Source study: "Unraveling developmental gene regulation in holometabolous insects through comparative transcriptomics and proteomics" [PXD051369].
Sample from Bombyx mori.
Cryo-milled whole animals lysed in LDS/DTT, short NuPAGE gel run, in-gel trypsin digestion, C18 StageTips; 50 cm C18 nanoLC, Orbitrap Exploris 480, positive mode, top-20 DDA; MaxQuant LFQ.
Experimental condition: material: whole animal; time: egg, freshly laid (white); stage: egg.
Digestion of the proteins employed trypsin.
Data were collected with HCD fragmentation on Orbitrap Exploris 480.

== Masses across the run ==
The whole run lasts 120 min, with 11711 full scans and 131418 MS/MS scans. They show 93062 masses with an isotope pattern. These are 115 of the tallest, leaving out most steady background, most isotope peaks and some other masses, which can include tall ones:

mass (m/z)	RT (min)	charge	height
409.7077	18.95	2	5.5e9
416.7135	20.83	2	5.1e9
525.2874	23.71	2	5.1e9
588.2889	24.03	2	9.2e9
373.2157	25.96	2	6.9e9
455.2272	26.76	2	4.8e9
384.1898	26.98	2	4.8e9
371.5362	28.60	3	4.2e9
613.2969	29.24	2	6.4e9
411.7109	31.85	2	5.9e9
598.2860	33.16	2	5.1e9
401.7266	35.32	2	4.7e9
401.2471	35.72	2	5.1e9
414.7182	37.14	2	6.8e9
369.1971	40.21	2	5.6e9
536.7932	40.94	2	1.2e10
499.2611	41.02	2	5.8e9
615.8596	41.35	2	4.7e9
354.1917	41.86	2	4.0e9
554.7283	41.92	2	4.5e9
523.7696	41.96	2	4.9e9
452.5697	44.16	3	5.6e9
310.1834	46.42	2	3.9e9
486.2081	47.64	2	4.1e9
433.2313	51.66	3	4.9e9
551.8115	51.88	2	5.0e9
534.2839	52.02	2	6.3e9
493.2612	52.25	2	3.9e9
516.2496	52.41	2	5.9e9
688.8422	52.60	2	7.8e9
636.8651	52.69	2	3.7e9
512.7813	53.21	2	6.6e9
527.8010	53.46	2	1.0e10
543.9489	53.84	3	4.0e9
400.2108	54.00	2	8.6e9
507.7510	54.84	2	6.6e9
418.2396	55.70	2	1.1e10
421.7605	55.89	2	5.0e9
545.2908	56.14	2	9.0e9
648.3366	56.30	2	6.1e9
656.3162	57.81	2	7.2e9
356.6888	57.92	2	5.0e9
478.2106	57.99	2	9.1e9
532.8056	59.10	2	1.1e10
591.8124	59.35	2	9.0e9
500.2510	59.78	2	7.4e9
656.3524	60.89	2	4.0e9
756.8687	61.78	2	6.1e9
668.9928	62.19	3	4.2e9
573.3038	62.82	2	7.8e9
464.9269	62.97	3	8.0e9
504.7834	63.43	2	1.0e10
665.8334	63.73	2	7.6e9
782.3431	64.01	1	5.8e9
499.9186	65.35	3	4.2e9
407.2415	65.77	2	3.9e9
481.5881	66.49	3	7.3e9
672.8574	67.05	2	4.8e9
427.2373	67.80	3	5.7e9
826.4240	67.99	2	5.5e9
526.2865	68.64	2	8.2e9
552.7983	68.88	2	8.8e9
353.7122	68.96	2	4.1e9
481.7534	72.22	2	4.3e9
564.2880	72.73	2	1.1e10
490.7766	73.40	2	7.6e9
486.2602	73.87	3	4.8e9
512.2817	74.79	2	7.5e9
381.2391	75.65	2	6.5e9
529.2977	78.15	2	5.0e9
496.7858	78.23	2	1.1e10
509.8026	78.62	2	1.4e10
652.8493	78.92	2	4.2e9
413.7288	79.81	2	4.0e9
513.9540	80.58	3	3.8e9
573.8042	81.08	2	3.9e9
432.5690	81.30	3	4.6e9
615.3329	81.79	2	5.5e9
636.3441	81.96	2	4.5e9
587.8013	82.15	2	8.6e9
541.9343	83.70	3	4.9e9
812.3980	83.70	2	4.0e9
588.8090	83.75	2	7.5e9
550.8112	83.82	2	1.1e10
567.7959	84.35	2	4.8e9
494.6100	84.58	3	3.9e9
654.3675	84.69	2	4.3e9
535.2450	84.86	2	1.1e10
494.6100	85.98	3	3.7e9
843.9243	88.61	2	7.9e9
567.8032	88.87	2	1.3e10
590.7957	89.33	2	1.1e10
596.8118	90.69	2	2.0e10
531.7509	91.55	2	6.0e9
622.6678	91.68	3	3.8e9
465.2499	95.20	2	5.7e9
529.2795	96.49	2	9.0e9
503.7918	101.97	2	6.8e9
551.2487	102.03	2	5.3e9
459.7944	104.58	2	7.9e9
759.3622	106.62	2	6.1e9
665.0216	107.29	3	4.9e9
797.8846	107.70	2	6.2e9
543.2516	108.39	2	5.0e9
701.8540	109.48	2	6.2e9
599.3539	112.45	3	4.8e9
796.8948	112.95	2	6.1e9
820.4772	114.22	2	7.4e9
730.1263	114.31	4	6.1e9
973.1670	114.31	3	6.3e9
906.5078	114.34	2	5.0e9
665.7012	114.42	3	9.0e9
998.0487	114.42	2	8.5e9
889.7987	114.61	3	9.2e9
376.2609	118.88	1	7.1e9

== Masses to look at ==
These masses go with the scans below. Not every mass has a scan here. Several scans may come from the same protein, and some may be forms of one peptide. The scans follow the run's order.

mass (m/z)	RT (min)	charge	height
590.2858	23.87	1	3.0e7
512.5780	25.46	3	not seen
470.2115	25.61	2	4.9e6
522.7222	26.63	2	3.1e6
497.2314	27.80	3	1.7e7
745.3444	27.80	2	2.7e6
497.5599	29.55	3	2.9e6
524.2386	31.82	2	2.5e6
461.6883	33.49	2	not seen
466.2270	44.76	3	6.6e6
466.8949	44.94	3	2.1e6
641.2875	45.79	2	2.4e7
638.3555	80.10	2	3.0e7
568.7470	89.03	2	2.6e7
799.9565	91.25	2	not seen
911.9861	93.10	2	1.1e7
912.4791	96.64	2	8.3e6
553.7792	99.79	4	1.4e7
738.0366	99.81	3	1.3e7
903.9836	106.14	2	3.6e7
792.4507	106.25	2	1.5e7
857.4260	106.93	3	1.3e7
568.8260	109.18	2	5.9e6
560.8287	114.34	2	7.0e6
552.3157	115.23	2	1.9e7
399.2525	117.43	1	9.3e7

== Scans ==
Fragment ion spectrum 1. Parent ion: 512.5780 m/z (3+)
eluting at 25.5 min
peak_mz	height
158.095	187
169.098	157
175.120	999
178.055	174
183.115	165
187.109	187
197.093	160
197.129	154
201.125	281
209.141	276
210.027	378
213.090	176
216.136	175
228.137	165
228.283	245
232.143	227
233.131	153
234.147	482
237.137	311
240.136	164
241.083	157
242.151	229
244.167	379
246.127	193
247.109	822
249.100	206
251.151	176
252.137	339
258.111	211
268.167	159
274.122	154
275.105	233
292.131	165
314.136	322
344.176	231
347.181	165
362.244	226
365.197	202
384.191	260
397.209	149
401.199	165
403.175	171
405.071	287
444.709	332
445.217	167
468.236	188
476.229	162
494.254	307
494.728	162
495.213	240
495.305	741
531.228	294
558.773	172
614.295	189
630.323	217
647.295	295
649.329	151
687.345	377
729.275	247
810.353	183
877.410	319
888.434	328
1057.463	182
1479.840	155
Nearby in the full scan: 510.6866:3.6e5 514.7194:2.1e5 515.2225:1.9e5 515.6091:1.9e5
Candidate peptides: {"QYQEVSNGPDK(cm)GR": "70%"}
Fragment assignments: {"158.095": "y1-NH3", "175.120": "y1", "232.143": "y2", "274.122": "b2-H2O", "275.105": "b2-NH3", "292.131": "b2", "344.176": "y6 2+", "401.199": "y7 2+", "444.709": "y8 2+", "494.254": "y9 2+", "531.228": "b4-H2O", "558.773": "y10 2+", "614.295": "y11-NH3 2+", "630.323": "y5", "687.345": "y6", "888.434": "y8"}

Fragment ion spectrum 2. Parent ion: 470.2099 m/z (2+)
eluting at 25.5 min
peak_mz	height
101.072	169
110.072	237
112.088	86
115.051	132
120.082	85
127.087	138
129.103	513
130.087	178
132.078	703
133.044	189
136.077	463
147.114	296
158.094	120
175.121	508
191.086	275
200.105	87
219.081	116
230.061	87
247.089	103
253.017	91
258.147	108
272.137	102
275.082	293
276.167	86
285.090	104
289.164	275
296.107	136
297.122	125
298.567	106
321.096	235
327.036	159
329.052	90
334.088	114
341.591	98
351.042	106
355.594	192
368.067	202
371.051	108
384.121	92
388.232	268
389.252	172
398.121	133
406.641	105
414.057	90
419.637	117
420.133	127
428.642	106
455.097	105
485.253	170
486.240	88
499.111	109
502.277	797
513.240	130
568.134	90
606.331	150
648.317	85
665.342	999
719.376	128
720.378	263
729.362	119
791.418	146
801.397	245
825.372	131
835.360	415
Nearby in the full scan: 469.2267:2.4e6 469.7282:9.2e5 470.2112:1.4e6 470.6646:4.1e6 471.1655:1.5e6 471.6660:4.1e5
Candidate peptides: {"NC(cam)YNVNR": "99%"}
Fragment assignments: {"112.088": "imm. R-NH3", "133.044": "imm. C(cam)", "136.077": "imm. Y", "158.094": "y1-NH3", "175.121": "y1", "247.089": "a2", "272.137": "y2-NH3", "275.082": "b2", "289.164": "y2", "388.232": "y3", "420.133": "b3-H2O", "485.253": "y4-NH3", "502.277": "y4", "648.317": "y5-NH3", "665.342": "y5", "825.372": "y6"}

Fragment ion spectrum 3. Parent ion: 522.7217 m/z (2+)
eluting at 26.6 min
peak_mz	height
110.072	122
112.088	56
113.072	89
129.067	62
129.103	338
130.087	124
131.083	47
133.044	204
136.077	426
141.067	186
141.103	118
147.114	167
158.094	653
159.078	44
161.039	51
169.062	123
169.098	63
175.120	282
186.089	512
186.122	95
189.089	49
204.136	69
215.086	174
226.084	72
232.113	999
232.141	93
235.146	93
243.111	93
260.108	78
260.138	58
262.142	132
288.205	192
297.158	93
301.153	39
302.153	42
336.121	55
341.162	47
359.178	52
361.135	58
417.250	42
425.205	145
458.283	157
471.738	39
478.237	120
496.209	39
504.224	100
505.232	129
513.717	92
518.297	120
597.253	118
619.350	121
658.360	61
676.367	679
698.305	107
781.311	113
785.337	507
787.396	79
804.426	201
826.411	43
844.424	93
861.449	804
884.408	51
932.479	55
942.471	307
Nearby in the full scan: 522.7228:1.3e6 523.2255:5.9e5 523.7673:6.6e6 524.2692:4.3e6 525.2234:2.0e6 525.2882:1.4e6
Candidate peptides: {"C(cam)VSTGDYDK": "99%"}
Fragment assignments: {"129.103": "y1-H2O", "130.087": "y1-NH3", "133.044": "a1", "136.077": "imm. Y", "147.114": "y1", "232.113": "a2", "260.108": "b2", "262.142": "y2", "336.121": "GDY internal", "361.135": "STGD internal", "425.205": "y3", "513.717": "precursor-H2O 2+", "597.253": "y5", "698.305": "y6", "785.337": "y7", "884.408": "y8"}

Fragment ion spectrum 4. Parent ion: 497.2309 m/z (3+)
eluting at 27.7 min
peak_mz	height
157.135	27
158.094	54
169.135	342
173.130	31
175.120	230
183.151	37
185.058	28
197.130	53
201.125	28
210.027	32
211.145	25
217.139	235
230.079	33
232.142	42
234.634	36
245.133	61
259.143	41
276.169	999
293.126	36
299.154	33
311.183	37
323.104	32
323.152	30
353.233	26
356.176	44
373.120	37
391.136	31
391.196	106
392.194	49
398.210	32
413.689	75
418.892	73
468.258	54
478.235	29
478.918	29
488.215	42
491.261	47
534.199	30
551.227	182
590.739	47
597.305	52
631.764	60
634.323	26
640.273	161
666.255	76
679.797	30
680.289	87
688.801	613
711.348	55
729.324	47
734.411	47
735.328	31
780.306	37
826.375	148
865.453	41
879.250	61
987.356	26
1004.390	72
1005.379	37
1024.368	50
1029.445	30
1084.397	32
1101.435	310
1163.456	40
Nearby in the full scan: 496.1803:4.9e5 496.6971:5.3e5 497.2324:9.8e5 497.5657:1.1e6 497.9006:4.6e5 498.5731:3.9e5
Candidate peptides: {"IPVRDENDC(cam)DTR": "99%"}
Fragment assignments: {"158.094": "y1-NH3", "169.135": "PV-CO internal", "175.120": "y1", "183.151": "a2", "197.130": "PV internal", "211.145": "b2", "230.079": "ND internal", "259.143": "y2-NH3", "276.169": "y2", "353.233": "PVR internal", "391.196": "y3", "468.258": "PVRD internal", "534.199": "y4-NH3", "551.227": "y4", "590.739": "y9 2+", "597.305": "PVRDE internal", "631.764": "y10-NH3 2+", "640.273": "y10 2+", "666.255": "y5", "679.797": "y11-H2O 2+", "680.289": "y11-NH3 2+", "688.801": "y11 2+", "711.348": "PVRDEN internal", "780.306": "y6", "1024.368": "y8"}

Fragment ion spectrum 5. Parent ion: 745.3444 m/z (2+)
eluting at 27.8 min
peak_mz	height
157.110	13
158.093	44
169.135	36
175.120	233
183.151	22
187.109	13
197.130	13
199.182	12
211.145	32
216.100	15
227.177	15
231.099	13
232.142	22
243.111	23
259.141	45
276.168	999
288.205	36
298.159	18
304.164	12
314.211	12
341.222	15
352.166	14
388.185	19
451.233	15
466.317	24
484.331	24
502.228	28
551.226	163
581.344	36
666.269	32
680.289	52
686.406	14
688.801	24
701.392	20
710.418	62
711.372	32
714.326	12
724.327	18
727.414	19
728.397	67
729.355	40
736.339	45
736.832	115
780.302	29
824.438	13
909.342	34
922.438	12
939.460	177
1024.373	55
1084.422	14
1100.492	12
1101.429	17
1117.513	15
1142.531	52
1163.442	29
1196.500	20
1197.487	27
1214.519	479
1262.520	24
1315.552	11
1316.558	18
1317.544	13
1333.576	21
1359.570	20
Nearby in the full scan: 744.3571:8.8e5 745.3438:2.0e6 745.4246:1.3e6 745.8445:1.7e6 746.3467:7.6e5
The same neutral mass as scan 4, at another charge and at about the same time. Recurring here: scan 4's b2, y1, y2, y4, y6, y8 and y11 2+.
Candidate peptides: {"IPVRDENDC(cam)DTR": "99%"}
Fragment assignments: {"157.110": "y1-H2O", "158.093": "y1-NH3", "169.135": "PV-CO internal", "175.120": "y1", "183.151": "a2", "197.130": "PV internal", "211.145": "b2", "259.141": "y2-NH3", "276.168": "y2", "466.317": "b4", "551.226": "y4", "581.344": "b5", "680.289": "y11-NH3 2+", "688.801": "y11 2+", "736.339": "precursor-H2O 2+", "736.832": "precursor-NH3 2+", "780.302": "y6", "824.438": "b7", "909.342": "y7", "922.438": "b8-NH3", "939.460": "b8", "1024.373": "y8", "1163.442": "y9-NH3", "1196.500": "b10-H2O", "1197.487": "b10-NH3", "1214.519": "b10", "1262.520": "y10-NH3", "1359.570": "y11-NH3"}

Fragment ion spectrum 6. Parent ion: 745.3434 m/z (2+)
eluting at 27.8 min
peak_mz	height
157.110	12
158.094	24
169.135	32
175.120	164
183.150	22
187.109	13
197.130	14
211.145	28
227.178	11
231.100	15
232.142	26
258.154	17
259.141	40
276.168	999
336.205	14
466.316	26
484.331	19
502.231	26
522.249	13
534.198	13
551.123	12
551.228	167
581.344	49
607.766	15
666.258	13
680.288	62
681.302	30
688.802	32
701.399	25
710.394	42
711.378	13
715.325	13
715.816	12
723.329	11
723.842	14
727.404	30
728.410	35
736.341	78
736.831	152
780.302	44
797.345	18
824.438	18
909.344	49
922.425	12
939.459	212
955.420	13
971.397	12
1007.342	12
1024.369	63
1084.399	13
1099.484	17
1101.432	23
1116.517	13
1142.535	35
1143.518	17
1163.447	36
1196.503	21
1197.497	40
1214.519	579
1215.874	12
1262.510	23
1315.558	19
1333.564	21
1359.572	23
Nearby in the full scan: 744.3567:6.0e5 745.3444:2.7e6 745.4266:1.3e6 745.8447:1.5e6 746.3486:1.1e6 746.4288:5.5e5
The same neutral mass as scan 4, at another charge and at about the same time. The peaks in common include scan 4's b2, y1, y2, y4, y5, y6, y8 and y11 2+.
Candidate peptides: {"IPVRDENDC(cam)DTR": "99%"}
Fragment assignments: {"157.110": "y1-H2O", "158.094": "y1-NH3", "169.135": "PV-CO internal", "175.120": "y1", "183.150": "a2", "197.130": "PV internal", "211.145": "b2", "259.141": "y2-NH3", "276.168": "y2", "466.316": "b4", "534.198": "y4-NH3", "551.228": "y4", "581.344": "b5", "607.766": "b10 2+", "666.258": "y5", "680.288": "y11-NH3 2+", "688.802": "y11 2+", "710.394": "b6", "736.341": "precursor-H2O 2+", "736.831": "precursor-NH3 2+", "780.302": "y6", "824.438": "b7", "909.344": "y7", "922.425": "b8-NH3", "939.459": "b8", "1007.342": "y8-NH3", "1024.369": "y8", "1099.484": "b9", "1163.447": "y9-NH3", "1196.503": "b10-H2O", "1197.497": "b10-NH3", "1214.519": "b10", "1262.510": "y10-NH3", "1315.558": "b11", "1359.572": "y11-NH3"}

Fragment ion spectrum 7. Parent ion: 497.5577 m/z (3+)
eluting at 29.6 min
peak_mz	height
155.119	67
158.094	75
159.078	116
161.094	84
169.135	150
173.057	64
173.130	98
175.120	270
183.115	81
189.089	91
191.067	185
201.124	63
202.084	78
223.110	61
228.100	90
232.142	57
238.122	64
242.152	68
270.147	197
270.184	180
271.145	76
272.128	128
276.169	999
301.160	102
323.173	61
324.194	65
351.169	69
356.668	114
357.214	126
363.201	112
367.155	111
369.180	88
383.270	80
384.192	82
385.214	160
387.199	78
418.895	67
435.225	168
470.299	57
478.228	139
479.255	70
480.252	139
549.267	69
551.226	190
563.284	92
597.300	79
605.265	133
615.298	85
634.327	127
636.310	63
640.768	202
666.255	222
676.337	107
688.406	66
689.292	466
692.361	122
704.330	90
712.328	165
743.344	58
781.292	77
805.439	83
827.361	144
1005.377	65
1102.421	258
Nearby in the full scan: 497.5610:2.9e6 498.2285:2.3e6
Relative to scan 5, the neutral mass is about 0.98 Da heavier. Shared peaks include that scan's y1, y2 and y4. Shifted by that mass, divided by the ion's charge: scan 5's y6 to 781.292, y11 2+ to 689.292.
Candidate peptides: {"IPVRDEN(deam)DC(cam)DTR": "98%"}
Fragment assignments: {"158.094": "y1-NH3", "175.120": "y1", "276.169": "y2", "551.226": "y4", "597.300": "PVRDE internal", "640.768": "y10 2+", "666.255": "y5", "689.292": "y11 2+", "712.328": "PVRDEN(deam) internal", "781.292": "y6"}

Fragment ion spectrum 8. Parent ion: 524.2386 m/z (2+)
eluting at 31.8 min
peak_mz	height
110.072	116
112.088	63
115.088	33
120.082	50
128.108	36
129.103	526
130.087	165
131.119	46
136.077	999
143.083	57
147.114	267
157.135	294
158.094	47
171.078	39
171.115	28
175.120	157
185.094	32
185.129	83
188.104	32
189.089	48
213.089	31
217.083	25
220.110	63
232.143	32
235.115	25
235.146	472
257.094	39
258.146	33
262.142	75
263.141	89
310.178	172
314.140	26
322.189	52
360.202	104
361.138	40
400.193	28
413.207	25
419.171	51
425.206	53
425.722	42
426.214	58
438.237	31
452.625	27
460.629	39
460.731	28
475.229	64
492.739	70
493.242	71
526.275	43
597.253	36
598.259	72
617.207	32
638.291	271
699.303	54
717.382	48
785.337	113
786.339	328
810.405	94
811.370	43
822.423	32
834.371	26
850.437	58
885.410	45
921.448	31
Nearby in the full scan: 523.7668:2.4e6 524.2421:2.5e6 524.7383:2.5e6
Candidate peptides: {"YVSTGDYDK": "98%"}
Fragment assignments: {"129.103": "y1-H2O", "130.087": "y1-NH3", "136.077": "imm. Y", "147.114": "y1", "171.078": "ST-H2O internal", "189.089": "ST internal", "235.146": "a2", "262.142": "y2", "263.141": "b2", "361.138": "STGD internal", "425.206": "y3", "597.253": "y5", "785.337": "y7", "786.339": "b7"}

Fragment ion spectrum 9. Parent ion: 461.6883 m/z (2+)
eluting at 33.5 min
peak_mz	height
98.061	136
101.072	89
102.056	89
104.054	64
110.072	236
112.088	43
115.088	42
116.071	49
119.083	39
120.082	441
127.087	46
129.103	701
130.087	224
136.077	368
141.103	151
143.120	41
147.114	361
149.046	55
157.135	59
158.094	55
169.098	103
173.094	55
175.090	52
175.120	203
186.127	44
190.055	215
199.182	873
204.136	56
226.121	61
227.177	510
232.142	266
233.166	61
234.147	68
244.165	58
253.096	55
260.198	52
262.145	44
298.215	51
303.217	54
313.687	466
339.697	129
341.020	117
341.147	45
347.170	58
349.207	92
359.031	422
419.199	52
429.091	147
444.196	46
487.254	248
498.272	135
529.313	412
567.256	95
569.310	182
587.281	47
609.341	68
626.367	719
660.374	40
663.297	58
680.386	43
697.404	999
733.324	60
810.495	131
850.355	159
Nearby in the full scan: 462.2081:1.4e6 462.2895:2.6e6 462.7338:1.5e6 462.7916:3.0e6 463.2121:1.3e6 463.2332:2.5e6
Candidate peptides: {"(ac)-M(ox)MDPQDK": "90%"}
Fragment assignments: {"101.072": "imm. Q", "104.054": "imm. M", "129.103": "y1-H2O", "130.087": "y1-NH3", "147.114": "y1", "190.055": "b1", "262.145": "y2", "487.254": "y4", "733.324": "y6"}

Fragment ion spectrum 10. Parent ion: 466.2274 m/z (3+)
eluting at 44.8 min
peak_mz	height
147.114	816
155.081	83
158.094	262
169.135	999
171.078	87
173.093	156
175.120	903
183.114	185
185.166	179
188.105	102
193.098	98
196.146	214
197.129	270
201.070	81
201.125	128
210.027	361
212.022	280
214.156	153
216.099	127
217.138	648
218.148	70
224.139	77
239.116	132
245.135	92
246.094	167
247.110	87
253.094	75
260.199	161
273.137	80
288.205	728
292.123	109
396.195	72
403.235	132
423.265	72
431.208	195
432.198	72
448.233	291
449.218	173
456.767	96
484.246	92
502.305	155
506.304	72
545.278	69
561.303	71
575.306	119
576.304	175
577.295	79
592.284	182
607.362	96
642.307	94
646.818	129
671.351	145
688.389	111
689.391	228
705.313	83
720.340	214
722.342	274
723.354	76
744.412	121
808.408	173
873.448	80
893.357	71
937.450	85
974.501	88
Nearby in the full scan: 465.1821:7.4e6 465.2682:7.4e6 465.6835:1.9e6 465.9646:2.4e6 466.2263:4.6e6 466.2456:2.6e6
Candidate peptides: {"IMNTEHTM(ox)YLK": "99%"}
Fragment assignments: {"147.114": "y1", "217.138": "a2", "245.135": "b2", "260.199": "y2", "396.195": "y6-NH3 2+", "423.265": "y3", "506.304": "y4-CH4SO", "671.351": "y5", "744.412": "y6-CH4SO", "808.408": "y6", "873.448": "y7-CH4SO", "937.450": "y7", "974.501": "y8-CH4SO"}

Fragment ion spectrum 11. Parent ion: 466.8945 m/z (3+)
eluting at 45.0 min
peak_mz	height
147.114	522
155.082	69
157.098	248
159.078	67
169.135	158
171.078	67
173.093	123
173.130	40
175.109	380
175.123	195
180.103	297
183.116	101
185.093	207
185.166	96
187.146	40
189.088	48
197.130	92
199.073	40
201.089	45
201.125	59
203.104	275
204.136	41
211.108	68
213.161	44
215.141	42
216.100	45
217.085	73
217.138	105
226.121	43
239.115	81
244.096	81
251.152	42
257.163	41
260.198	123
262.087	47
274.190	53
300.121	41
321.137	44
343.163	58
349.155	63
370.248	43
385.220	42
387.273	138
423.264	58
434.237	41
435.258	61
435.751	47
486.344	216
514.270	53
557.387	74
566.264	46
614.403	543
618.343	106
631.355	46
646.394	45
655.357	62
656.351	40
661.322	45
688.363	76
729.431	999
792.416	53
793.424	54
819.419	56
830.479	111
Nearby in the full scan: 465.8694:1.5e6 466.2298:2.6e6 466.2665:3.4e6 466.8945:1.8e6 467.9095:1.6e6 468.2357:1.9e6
Candidate peptides: {"IM(ox)NTEHTMYLK at M+2": "50%"}
Fragment assignments: {"147.114": "y1", "197.130": "b2-CH4SO", "260.198": "y2", "423.264": "y3", "655.357": "y5", "792.416": "y6", "793.424": "y6 13C"}

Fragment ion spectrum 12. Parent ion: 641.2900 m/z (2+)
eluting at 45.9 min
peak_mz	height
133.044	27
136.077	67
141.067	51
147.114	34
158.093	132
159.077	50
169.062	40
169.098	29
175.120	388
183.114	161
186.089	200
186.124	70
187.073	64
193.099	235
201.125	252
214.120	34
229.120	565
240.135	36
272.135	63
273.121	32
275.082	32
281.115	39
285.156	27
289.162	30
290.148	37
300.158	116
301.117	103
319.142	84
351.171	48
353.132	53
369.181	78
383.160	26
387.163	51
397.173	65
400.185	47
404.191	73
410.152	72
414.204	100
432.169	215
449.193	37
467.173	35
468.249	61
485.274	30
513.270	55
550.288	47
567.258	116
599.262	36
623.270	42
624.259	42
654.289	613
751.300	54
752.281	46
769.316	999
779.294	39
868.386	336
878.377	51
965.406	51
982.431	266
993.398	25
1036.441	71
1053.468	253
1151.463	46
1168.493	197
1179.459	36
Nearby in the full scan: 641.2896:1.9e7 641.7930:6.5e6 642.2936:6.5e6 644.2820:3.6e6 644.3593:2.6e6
Candidate peptides: {"LDANVDSYNDR": "99%"}
Fragment assignments: {"136.077": "imm. Y", "158.093": "y1-NH3", "159.077": "DA-CO internal", "175.120": "y1", "186.089": "AN internal", "186.124": "NV-CO internal", "187.073": "DA internal", "201.125": "a2", "214.120": "NV internal", "229.120": "b2", "272.135": "y2-H2O", "273.121": "y2-NH3", "285.156": "ANV internal", "290.148": "y2", "300.158": "b3", "301.117": "DAN internal", "387.163": "y3-NH3", "397.173": "b4-NH3", "400.185": "DANV internal", "404.191": "y3", "414.204": "b4", "485.274": "a5", "513.270": "b5", "567.258": "y4", "654.289": "y5", "751.300": "y6-H2O", "769.316": "y6", "868.386": "y7", "965.406": "y8-NH3", "982.431": "y8", "1036.441": "y9-NH3", "1053.468": "y9", "1151.463": "y10-NH3", "1168.493": "y10"}

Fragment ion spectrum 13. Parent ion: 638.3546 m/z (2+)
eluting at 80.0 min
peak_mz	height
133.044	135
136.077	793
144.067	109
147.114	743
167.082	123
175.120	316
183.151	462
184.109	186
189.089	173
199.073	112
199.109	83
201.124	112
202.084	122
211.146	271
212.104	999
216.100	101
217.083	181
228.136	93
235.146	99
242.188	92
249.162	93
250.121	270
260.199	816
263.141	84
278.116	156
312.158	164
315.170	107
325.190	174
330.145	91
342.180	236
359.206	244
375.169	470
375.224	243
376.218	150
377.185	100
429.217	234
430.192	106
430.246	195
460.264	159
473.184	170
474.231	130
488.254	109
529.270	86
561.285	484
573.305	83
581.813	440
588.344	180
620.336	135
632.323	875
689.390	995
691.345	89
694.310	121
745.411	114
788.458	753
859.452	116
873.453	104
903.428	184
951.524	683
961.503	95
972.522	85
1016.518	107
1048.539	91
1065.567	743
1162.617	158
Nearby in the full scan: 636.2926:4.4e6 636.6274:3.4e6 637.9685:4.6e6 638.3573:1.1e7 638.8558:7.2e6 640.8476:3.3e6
Candidate peptides: {"LPNYVTNVDLK": "99%"}
Fragment assignments: {"136.077": "imm. Y", "147.114": "y1", "183.151": "a2", "184.109": "PN-CO internal", "201.124": "VT internal", "211.146": "b2", "212.104": "PN internal", "216.100": "TN internal", "235.146": "YV-CO internal", "242.188": "y2-H2O", "250.121": "NY-CO internal", "260.199": "y2", "263.141": "YV internal", "278.116": "NY internal", "315.170": "VTN internal", "325.190": "b3", "375.169": "PNY internal", "375.224": "y3", "377.185": "NYV internal", "488.254": "b4", "573.305": "y10-NH3 2+", "581.813": "y10 2+", "588.344": "y5", "689.390": "y6", "788.458": "y7", "951.524": "y8", "1016.518": "b9", "1048.539": "y9-NH3", "1065.567": "y9", "1162.617": "y10"}
Further peaks fit a co-eluting peptide: DTLSNYPTC(cam)NIAMAPSR/3 at m/z 637.63, with y1 175.120, b2 217.083, y3 359.206, y4 430.246, y5 561.285, y6 632.323, b6 694.310, y7 745.411, y8 859.452

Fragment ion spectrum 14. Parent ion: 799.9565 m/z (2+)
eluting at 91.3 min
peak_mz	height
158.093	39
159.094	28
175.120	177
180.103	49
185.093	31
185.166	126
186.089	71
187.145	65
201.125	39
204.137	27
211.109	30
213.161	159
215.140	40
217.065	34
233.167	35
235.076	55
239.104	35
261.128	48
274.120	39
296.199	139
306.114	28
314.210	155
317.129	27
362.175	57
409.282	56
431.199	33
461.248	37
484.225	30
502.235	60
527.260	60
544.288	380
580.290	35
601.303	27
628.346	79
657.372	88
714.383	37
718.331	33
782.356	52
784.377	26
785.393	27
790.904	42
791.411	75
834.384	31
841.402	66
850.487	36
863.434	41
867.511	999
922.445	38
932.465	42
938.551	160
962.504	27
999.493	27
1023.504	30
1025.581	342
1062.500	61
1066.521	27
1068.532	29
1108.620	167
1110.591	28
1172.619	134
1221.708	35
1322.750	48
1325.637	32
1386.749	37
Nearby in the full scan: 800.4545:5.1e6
Candidate peptides: {"IVTLM(ox)SAPIIPNSAR": "99%"}
Fragment assignments: {"158.093": "y1-NH3", "175.120": "y1", "185.166": "a2", "187.145": "TL-CO internal", "201.125": "VT internal", "213.161": "b2", "215.140": "TL internal", "217.065": "M(ox)S-H2O internal", "235.076": "M(ox)S internal", "261.128": "LM(ox) internal", "296.199": "b3-H2O", "306.114": "M(ox)SA internal", "314.210": "b3", "362.175": "TLM(ox) internal", "409.282": "b4-H2O", "461.248": "VTLM(ox) internal", "527.260": "y5-NH3", "544.288": "y5", "657.372": "y6", "850.487": "y8-NH3", "867.511": "y8", "938.551": "y9", "1025.581": "y10", "1108.620": "y11-CH4SO", "1172.619": "y11", "1221.708": "y12-CH4SO", "1322.750": "y13-CH4SO", "1386.749": "y13"}

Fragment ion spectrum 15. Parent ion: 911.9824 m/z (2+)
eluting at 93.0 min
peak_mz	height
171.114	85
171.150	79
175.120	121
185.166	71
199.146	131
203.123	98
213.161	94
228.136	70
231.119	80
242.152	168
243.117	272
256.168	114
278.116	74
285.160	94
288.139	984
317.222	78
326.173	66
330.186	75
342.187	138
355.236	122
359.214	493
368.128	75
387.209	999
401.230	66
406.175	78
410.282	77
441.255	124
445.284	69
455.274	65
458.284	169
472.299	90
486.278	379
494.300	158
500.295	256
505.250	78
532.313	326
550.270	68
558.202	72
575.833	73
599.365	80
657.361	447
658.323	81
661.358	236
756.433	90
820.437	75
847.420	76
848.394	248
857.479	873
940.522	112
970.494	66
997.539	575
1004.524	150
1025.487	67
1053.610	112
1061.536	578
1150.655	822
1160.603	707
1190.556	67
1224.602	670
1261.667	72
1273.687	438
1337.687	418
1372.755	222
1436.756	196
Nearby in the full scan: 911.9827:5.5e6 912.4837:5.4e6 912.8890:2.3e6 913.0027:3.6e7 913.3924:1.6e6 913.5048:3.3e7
Candidate peptides: {"VGMVVIYGM(ox)PVESQGIK": "99%"}
Fragment assignments: {"171.114": "GI internal", "171.150": "VV-CO internal", "185.166": "VI-CO internal", "199.146": "VV internal", "203.123": "MV-CO internal", "213.161": "VI internal", "231.119": "MV internal", "288.139": "b3", "317.222": "y3", "326.173": "PVE internal", "330.186": "MVV internal", "359.214": "a4", "368.128": "YGM(ox) internal", "387.209": "b4", "445.284": "y4", "458.284": "a5", "486.278": "b5", "532.313": "y5", "599.365": "b6", "661.358": "y6", "857.479": "y8", "940.522": "y9-CH4SO", "997.539": "y10-CH4SO", "1004.524": "y9", "1061.536": "y10", "1160.603": "y11-CH4SO", "1224.602": "y11", "1273.687": "y12-CH4SO", "1337.687": "y12", "1372.755": "y13-CH4SO", "1436.756": "y13"}

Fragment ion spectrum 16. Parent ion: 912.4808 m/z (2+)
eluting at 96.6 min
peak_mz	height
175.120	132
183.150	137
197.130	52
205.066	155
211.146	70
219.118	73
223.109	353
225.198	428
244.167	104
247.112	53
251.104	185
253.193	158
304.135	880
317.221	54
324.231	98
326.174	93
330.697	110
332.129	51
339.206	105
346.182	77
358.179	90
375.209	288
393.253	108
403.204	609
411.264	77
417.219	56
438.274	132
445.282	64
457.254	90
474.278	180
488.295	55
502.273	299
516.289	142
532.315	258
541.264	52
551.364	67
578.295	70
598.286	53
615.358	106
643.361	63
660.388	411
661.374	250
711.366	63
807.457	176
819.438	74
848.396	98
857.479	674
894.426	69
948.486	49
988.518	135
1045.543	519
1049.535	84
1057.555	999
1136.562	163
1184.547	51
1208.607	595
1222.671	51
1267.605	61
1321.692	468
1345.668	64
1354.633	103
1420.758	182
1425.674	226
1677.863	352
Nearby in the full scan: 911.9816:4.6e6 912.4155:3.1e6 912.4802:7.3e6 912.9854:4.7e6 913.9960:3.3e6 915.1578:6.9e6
Candidate peptides: {"VGM(ox)VVIYGMPVESQGIK at M+1": "99%"}
Fragment assignments: {"197.130": "PV internal", "205.066": "GM(ox) internal", "219.118": "M(ox)V-CO internal", "247.112": "M(ox)V internal", "304.135": "b3", "317.221": "y3", "326.174": "PVE internal", "339.206": "b4-CH4SO", "346.182": "M(ox)VV internal", "375.209": "a4", "403.204": "b4", "438.274": "b5-CH4SO", "445.282": "y4", "474.278": "a5", "502.273": "b5", "532.315": "y5", "541.264": "PVESQ internal", "598.286": "PVESQG internal", "615.358": "b6", "857.479": "y8", "988.518": "y9", "1045.543": "y10", "1208.607": "y11", "1321.692": "y12", "1420.758": "y13"}

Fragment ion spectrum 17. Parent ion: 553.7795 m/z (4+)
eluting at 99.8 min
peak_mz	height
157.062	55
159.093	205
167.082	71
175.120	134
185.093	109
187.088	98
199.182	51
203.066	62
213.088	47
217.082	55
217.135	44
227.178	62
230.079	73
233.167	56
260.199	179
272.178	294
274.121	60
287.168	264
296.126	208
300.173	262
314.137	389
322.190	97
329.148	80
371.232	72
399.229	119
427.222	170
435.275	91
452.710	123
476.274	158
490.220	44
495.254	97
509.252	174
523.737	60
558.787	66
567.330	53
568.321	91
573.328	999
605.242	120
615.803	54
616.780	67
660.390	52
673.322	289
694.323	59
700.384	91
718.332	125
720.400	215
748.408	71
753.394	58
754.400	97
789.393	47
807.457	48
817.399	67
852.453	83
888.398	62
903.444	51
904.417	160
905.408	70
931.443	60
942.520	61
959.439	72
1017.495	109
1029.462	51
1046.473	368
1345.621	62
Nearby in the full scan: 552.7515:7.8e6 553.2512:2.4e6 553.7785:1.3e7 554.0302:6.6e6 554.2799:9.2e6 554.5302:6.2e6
Candidate peptides: {"LWSAGHHDIVNDFFPSEIK": "99%"}
Fragment assignments: {"159.093": "imm. W", "167.082": "PS-H2O internal", "185.093": "PS internal", "217.082": "SE internal", "230.079": "ND internal", "260.199": "y2", "272.178": "a2", "274.121": "WS internal", "287.168": "y5 2+", "296.126": "PSE-H2O internal", "300.173": "b2", "314.137": "PSE internal", "329.148": "VND internal", "371.232": "y3-H2O", "427.222": "PSEI internal", "452.710": "b8 2+", "476.274": "y4", "509.252": "b9 2+", "558.787": "b10 2+", "573.328": "y5", "615.803": "b11 2+", "673.322": "b12 2+", "720.400": "y6", "904.417": "b8", "1017.495": "b9"}

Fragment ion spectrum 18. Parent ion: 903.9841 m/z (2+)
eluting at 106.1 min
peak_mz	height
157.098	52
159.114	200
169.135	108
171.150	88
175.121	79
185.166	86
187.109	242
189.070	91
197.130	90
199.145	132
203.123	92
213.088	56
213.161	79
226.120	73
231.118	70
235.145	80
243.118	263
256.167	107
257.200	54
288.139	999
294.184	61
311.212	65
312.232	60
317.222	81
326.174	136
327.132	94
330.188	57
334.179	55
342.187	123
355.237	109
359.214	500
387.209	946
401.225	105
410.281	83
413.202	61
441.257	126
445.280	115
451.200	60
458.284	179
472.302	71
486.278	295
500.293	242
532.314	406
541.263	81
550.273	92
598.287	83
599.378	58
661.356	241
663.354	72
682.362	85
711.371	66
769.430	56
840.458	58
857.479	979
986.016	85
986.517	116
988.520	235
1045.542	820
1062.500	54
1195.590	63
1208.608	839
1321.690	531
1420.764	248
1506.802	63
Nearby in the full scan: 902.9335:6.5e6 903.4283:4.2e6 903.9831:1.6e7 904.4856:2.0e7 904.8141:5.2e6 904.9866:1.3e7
Compared with scan 15, this peptide measures about 16.00 Da lighter. Shared peaks include that scan's b3, b4, b5, y3, y4, y5, y6 and y8. Shifted by that mass: that scan's y9 to 988.520, y10 to 1045.542, y11 to 1208.608, y12 to 1321.690, y13 to 1420.764.
Candidate peptides: {"VGMVVIYGMPVESQGIK": "99%"}
Fragment assignments: {"157.098": "b2", "169.135": "PV-CO internal", "171.150": "VV-CO internal", "185.166": "VI-CO internal", "189.070": "GM internal", "197.130": "PV internal", "199.145": "VV internal", "203.123": "MV-CO internal", "213.161": "VI internal", "231.118": "MV internal", "288.139": "b3", "312.232": "VVI internal", "317.222": "y3", "326.174": "PVE internal", "330.188": "MVV internal", "334.179": "IYG internal", "359.214": "a4", "387.209": "b4", "445.280": "y4", "458.284": "a5", "486.278": "b5", "532.314": "y5", "541.263": "PVESQ internal", "598.287": "PVESQG internal", "661.356": "y6", "840.458": "y8-NH3", "857.479": "y8", "988.520": "y9", "1045.542": "y10", "1208.608": "y11", "1321.690": "y12", "1420.764": "y13"}

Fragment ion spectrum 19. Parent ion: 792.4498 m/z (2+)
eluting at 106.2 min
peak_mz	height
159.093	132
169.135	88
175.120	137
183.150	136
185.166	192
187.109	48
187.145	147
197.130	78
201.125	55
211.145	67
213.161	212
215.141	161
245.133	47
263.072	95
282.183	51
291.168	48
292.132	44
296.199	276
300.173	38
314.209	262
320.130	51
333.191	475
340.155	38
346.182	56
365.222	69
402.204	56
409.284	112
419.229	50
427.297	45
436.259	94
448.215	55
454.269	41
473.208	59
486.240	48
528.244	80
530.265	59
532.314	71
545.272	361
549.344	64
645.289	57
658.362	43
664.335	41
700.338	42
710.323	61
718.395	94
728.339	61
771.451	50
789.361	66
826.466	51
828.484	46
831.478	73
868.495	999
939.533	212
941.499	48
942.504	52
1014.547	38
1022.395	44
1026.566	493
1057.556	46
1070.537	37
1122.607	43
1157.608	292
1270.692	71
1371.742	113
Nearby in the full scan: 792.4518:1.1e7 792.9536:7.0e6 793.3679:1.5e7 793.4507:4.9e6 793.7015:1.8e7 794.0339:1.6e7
Relative to scan 14, the neutral mass is about 15.01 Da lighter. Shared peaks include scan 14's b2, b3 and y1. Shifted by that mass: scan 14's y11 to 1157.608, y13 to 1371.742.
Candidate peptides: {"IVTLMSAPIIPN(deam)SAR": "98%"}
Fragment assignments: {"175.120": "y1", "183.150": "PI-CO internal", "185.166": "a2", "187.145": "TL-CO internal", "197.130": "TL-H2O internal", "201.125": "VT internal", "211.145": "PI internal", "213.161": "b2", "215.141": "TL internal", "245.133": "LM internal", "282.183": "API internal", "296.199": "b3-H2O", "314.209": "b3", "333.191": "y3", "346.182": "TLM internal", "409.284": "b4-H2O", "427.297": "b4", "448.215": "y4", "528.244": "y5-NH3", "545.272": "y5", "658.362": "y6", "868.495": "y8", "939.533": "y9", "1026.566": "y10", "1157.608": "y11", "1270.692": "y12", "1371.742": "y13"}

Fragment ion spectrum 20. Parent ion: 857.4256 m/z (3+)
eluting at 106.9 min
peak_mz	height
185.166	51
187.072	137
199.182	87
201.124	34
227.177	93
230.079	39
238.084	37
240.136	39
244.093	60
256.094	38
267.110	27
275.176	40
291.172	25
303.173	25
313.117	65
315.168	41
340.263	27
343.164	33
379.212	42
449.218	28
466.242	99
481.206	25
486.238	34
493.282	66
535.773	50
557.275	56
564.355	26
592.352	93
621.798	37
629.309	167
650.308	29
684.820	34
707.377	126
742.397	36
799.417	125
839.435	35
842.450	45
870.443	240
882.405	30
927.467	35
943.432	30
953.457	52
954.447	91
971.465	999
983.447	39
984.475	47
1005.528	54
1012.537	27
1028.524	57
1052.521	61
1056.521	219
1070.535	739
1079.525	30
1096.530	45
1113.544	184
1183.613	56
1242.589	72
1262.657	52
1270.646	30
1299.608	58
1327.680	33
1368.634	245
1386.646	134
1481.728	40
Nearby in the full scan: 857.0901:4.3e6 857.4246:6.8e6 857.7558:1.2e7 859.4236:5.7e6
Candidate peptides: {"LIEHVDYWGEGSIVN(deam)GGLYSGFR at M+1": "90%"}
Fragment assignments: {"187.072": "GE internal", "199.182": "a2", "201.124": "SI internal", "227.177": "b2", "230.079": "N(deam)GG internal", "244.093": "GEG internal", "267.110": "EH internal", "343.164": "N(deam)GGL internal", "379.212": "y3", "449.218": "y4-NH3", "466.242": "y4", "481.206": "EHVD internal", "486.238": "y9 2+", "493.282": "b4", "535.773": "y10 2+", "557.275": "b9 2+", "564.355": "a5", "592.352": "b5", "621.798": "b10 2+", "629.309": "y5", "650.308": "b11 2+", "684.820": "b12-H2O 2+", "707.377": "b6", "742.397": "y6", "799.417": "y7", "842.450": "a7", "870.443": "b7", "953.457": "y9-H2O", "954.447": "y9-NH3", "971.465": "y9", "1028.524": "a8", "1052.521": "b19 2+", "1056.521": "b8", "1070.535": "y10", "1113.544": "b9", "1183.613": "y11", "1242.589": "b10", "1270.646": "y12", "1299.608": "b11", "1327.680": "y13", "1368.634": "b12-H2O", "1386.646": "b12", "1481.728": "b13-H2O"}

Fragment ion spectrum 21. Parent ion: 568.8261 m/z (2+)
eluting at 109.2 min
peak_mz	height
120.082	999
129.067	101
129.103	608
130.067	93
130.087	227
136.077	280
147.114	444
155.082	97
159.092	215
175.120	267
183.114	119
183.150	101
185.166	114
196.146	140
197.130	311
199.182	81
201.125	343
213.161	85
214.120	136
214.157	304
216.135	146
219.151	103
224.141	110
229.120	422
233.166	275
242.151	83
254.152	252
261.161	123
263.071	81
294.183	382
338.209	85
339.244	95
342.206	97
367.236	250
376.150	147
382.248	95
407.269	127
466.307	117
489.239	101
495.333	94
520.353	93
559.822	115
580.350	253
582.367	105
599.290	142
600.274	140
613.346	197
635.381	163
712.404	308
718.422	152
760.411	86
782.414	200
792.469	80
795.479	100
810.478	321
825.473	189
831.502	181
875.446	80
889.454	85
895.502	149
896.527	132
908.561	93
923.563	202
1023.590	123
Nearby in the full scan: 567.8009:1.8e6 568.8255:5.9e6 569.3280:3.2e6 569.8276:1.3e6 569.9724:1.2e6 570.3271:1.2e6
Candidate peptides: {"QLLM(ox)DLLFK": "99%"}
Fragment assignments: {"120.082": "imm. F", "129.103": "y1-H2O", "130.087": "y1-NH3", "147.114": "y1", "214.157": "a2", "224.141": "b2-H2O", "242.151": "b2", "294.183": "y2", "338.209": "b3-NH3", "342.206": "DLL internal", "407.269": "y3", "489.239": "LLM(ox)D internal", "520.353": "y4", "559.822": "precursor-H2O 2+", "599.290": "b5-H2O", "600.274": "b5-NH3", "635.381": "y5", "718.422": "y6-CH4SO", "782.414": "y6", "831.502": "y7-CH4SO", "895.502": "y7"}

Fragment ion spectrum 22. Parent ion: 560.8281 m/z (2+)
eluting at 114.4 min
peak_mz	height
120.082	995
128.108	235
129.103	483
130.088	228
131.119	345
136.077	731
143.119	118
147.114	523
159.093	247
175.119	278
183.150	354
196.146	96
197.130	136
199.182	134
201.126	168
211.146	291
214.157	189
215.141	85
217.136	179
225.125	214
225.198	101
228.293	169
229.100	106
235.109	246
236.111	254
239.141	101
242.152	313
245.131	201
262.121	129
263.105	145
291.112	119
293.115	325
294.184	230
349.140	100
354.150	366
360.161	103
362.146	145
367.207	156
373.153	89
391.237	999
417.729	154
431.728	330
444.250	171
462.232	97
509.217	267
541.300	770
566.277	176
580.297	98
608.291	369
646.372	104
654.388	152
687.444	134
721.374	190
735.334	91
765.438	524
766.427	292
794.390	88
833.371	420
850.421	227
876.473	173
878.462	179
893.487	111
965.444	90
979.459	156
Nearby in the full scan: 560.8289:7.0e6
Against scan 21, this peptide measures about 16.00 Da lighter. The peaks in common include that scan's b2, y1 and y2. Shifted by that mass: that scan's y6 to 766.427.
Candidate peptides: {"QLLMDLLFK": "95%"}
Fragment assignments: {"120.082": "imm. F", "129.103": "y1-H2O", "130.088": "y1-NH3", "147.114": "y1", "214.157": "a2", "225.125": "b2-NH3", "242.152": "b2", "294.184": "y2", "766.427": "y6"}

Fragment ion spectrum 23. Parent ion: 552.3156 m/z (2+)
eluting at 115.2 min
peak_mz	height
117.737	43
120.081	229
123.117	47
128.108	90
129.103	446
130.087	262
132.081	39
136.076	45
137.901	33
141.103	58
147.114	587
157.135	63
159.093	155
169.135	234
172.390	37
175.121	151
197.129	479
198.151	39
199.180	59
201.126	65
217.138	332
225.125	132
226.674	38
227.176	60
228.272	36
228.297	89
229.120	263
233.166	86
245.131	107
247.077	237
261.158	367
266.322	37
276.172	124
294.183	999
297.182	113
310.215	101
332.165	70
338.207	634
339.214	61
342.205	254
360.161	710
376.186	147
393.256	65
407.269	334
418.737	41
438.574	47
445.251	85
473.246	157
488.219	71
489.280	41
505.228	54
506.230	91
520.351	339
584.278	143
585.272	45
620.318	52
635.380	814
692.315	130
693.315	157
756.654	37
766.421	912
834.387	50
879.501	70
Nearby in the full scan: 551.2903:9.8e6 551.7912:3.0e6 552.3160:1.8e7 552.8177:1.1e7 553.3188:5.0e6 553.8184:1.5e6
Compared with scan 22, this peptide measures about 17.02 Da lighter. The peaks in common include scan 22's y1, y2 and y6. Shifted by that mass: scan 22's b2 to 225.125.
Candidate peptides: {"(pyro)-QLLMDLLFK": "99%"}
Fragment assignments: {"120.081": "imm. F", "129.103": "y1-H2O", "130.087": "y1-NH3", "147.114": "y1", "197.129": "a2", "199.180": "LL-CO internal", "201.126": "DL-CO internal", "217.138": "LM-CO internal", "225.125": "b2", "227.176": "LL internal", "229.120": "DL internal", "245.131": "LM internal", "247.077": "MD internal", "276.172": "y2-H2O", "294.183": "y2", "310.215": "a3", "338.207": "b3", "342.205": "DLL internal", "360.161": "LMD internal", "407.269": "y3", "473.246": "LLMD internal", "520.351": "y4", "584.278": "b5", "635.380": "y5", "766.421": "y6", "879.501": "y7"}

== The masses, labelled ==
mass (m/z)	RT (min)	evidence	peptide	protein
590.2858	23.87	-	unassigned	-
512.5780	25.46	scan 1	QYQEVSNGPDK(cm)GR (uncertain)	a variant or close relative of PPBP2, if the peptide is right
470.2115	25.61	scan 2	NC(cam)YNVNR	PPBP2
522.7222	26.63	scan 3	C(cam)VSTGDYDK	PPBP2
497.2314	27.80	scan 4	IPVRDENDC(cam)DTR	PPBP2
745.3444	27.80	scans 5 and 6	IPVRDENDC(cam)DTR	PPBP2
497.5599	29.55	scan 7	IPVRDEN(deam)DC(cam)DTR	PPBP2
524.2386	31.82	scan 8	YVSTGDYDK	a variant or close relative of PPBP2
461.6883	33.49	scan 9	(ac)-M(ox)MDPQDK	PPBP2
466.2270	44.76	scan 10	IMNTEHTM(ox)YLK	a variant or close relative of PPBP2
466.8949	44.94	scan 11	IM(ox)NTEHTMYLK at M+2 (uncertain)	a variant or close relative of PPBP2, if the peptide is right
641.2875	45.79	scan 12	LDANVDSYNDR	a variant or close relative of PPBP2
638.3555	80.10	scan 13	LPNYVTNVDLK	PPBP2
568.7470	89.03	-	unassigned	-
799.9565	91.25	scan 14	IVTLM(ox)SAPIIPNSAR	PPBP2
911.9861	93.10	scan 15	VGMVVIYGM(ox)PVESQGIK	PPBP2
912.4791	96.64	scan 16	VGM(ox)VVIYGMPVESQGIK at M+1	PPBP2
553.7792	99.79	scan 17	LWSAGHHDIVNDFFPSEIK	a variant or close relative of PPBP2
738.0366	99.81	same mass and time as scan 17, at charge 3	LWSAGHHDIVNDFFPSEIK	a variant or close relative of PPBP2
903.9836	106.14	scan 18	VGMVVIYGMPVESQGIK	PPBP2
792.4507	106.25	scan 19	IVTLMSAPIIPN(deam)SAR	PPBP2
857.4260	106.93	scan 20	LIEHVDYWGEGSIVN(deam)GGLYSGFR at M+1	PPBP2
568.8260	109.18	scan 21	QLLM(ox)DLLFK	PPBP2
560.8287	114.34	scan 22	QLLMDLLFK	PPBP2
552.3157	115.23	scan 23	(pyro)-QLLMDLLFK	PPBP2
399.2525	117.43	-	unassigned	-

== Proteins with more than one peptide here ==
- Scans 2, 3, 4, 5, 6, 7, 8, 9, 10, 12, 13, 14, 15, 16, 17, 18, 19, 20, 21, 22 and 23: 13 peptides of Paralytic peptide binding protein 2 (PPBP2, B5BSX5) or of its close relatives. Scans 1 and 11 may belong here too.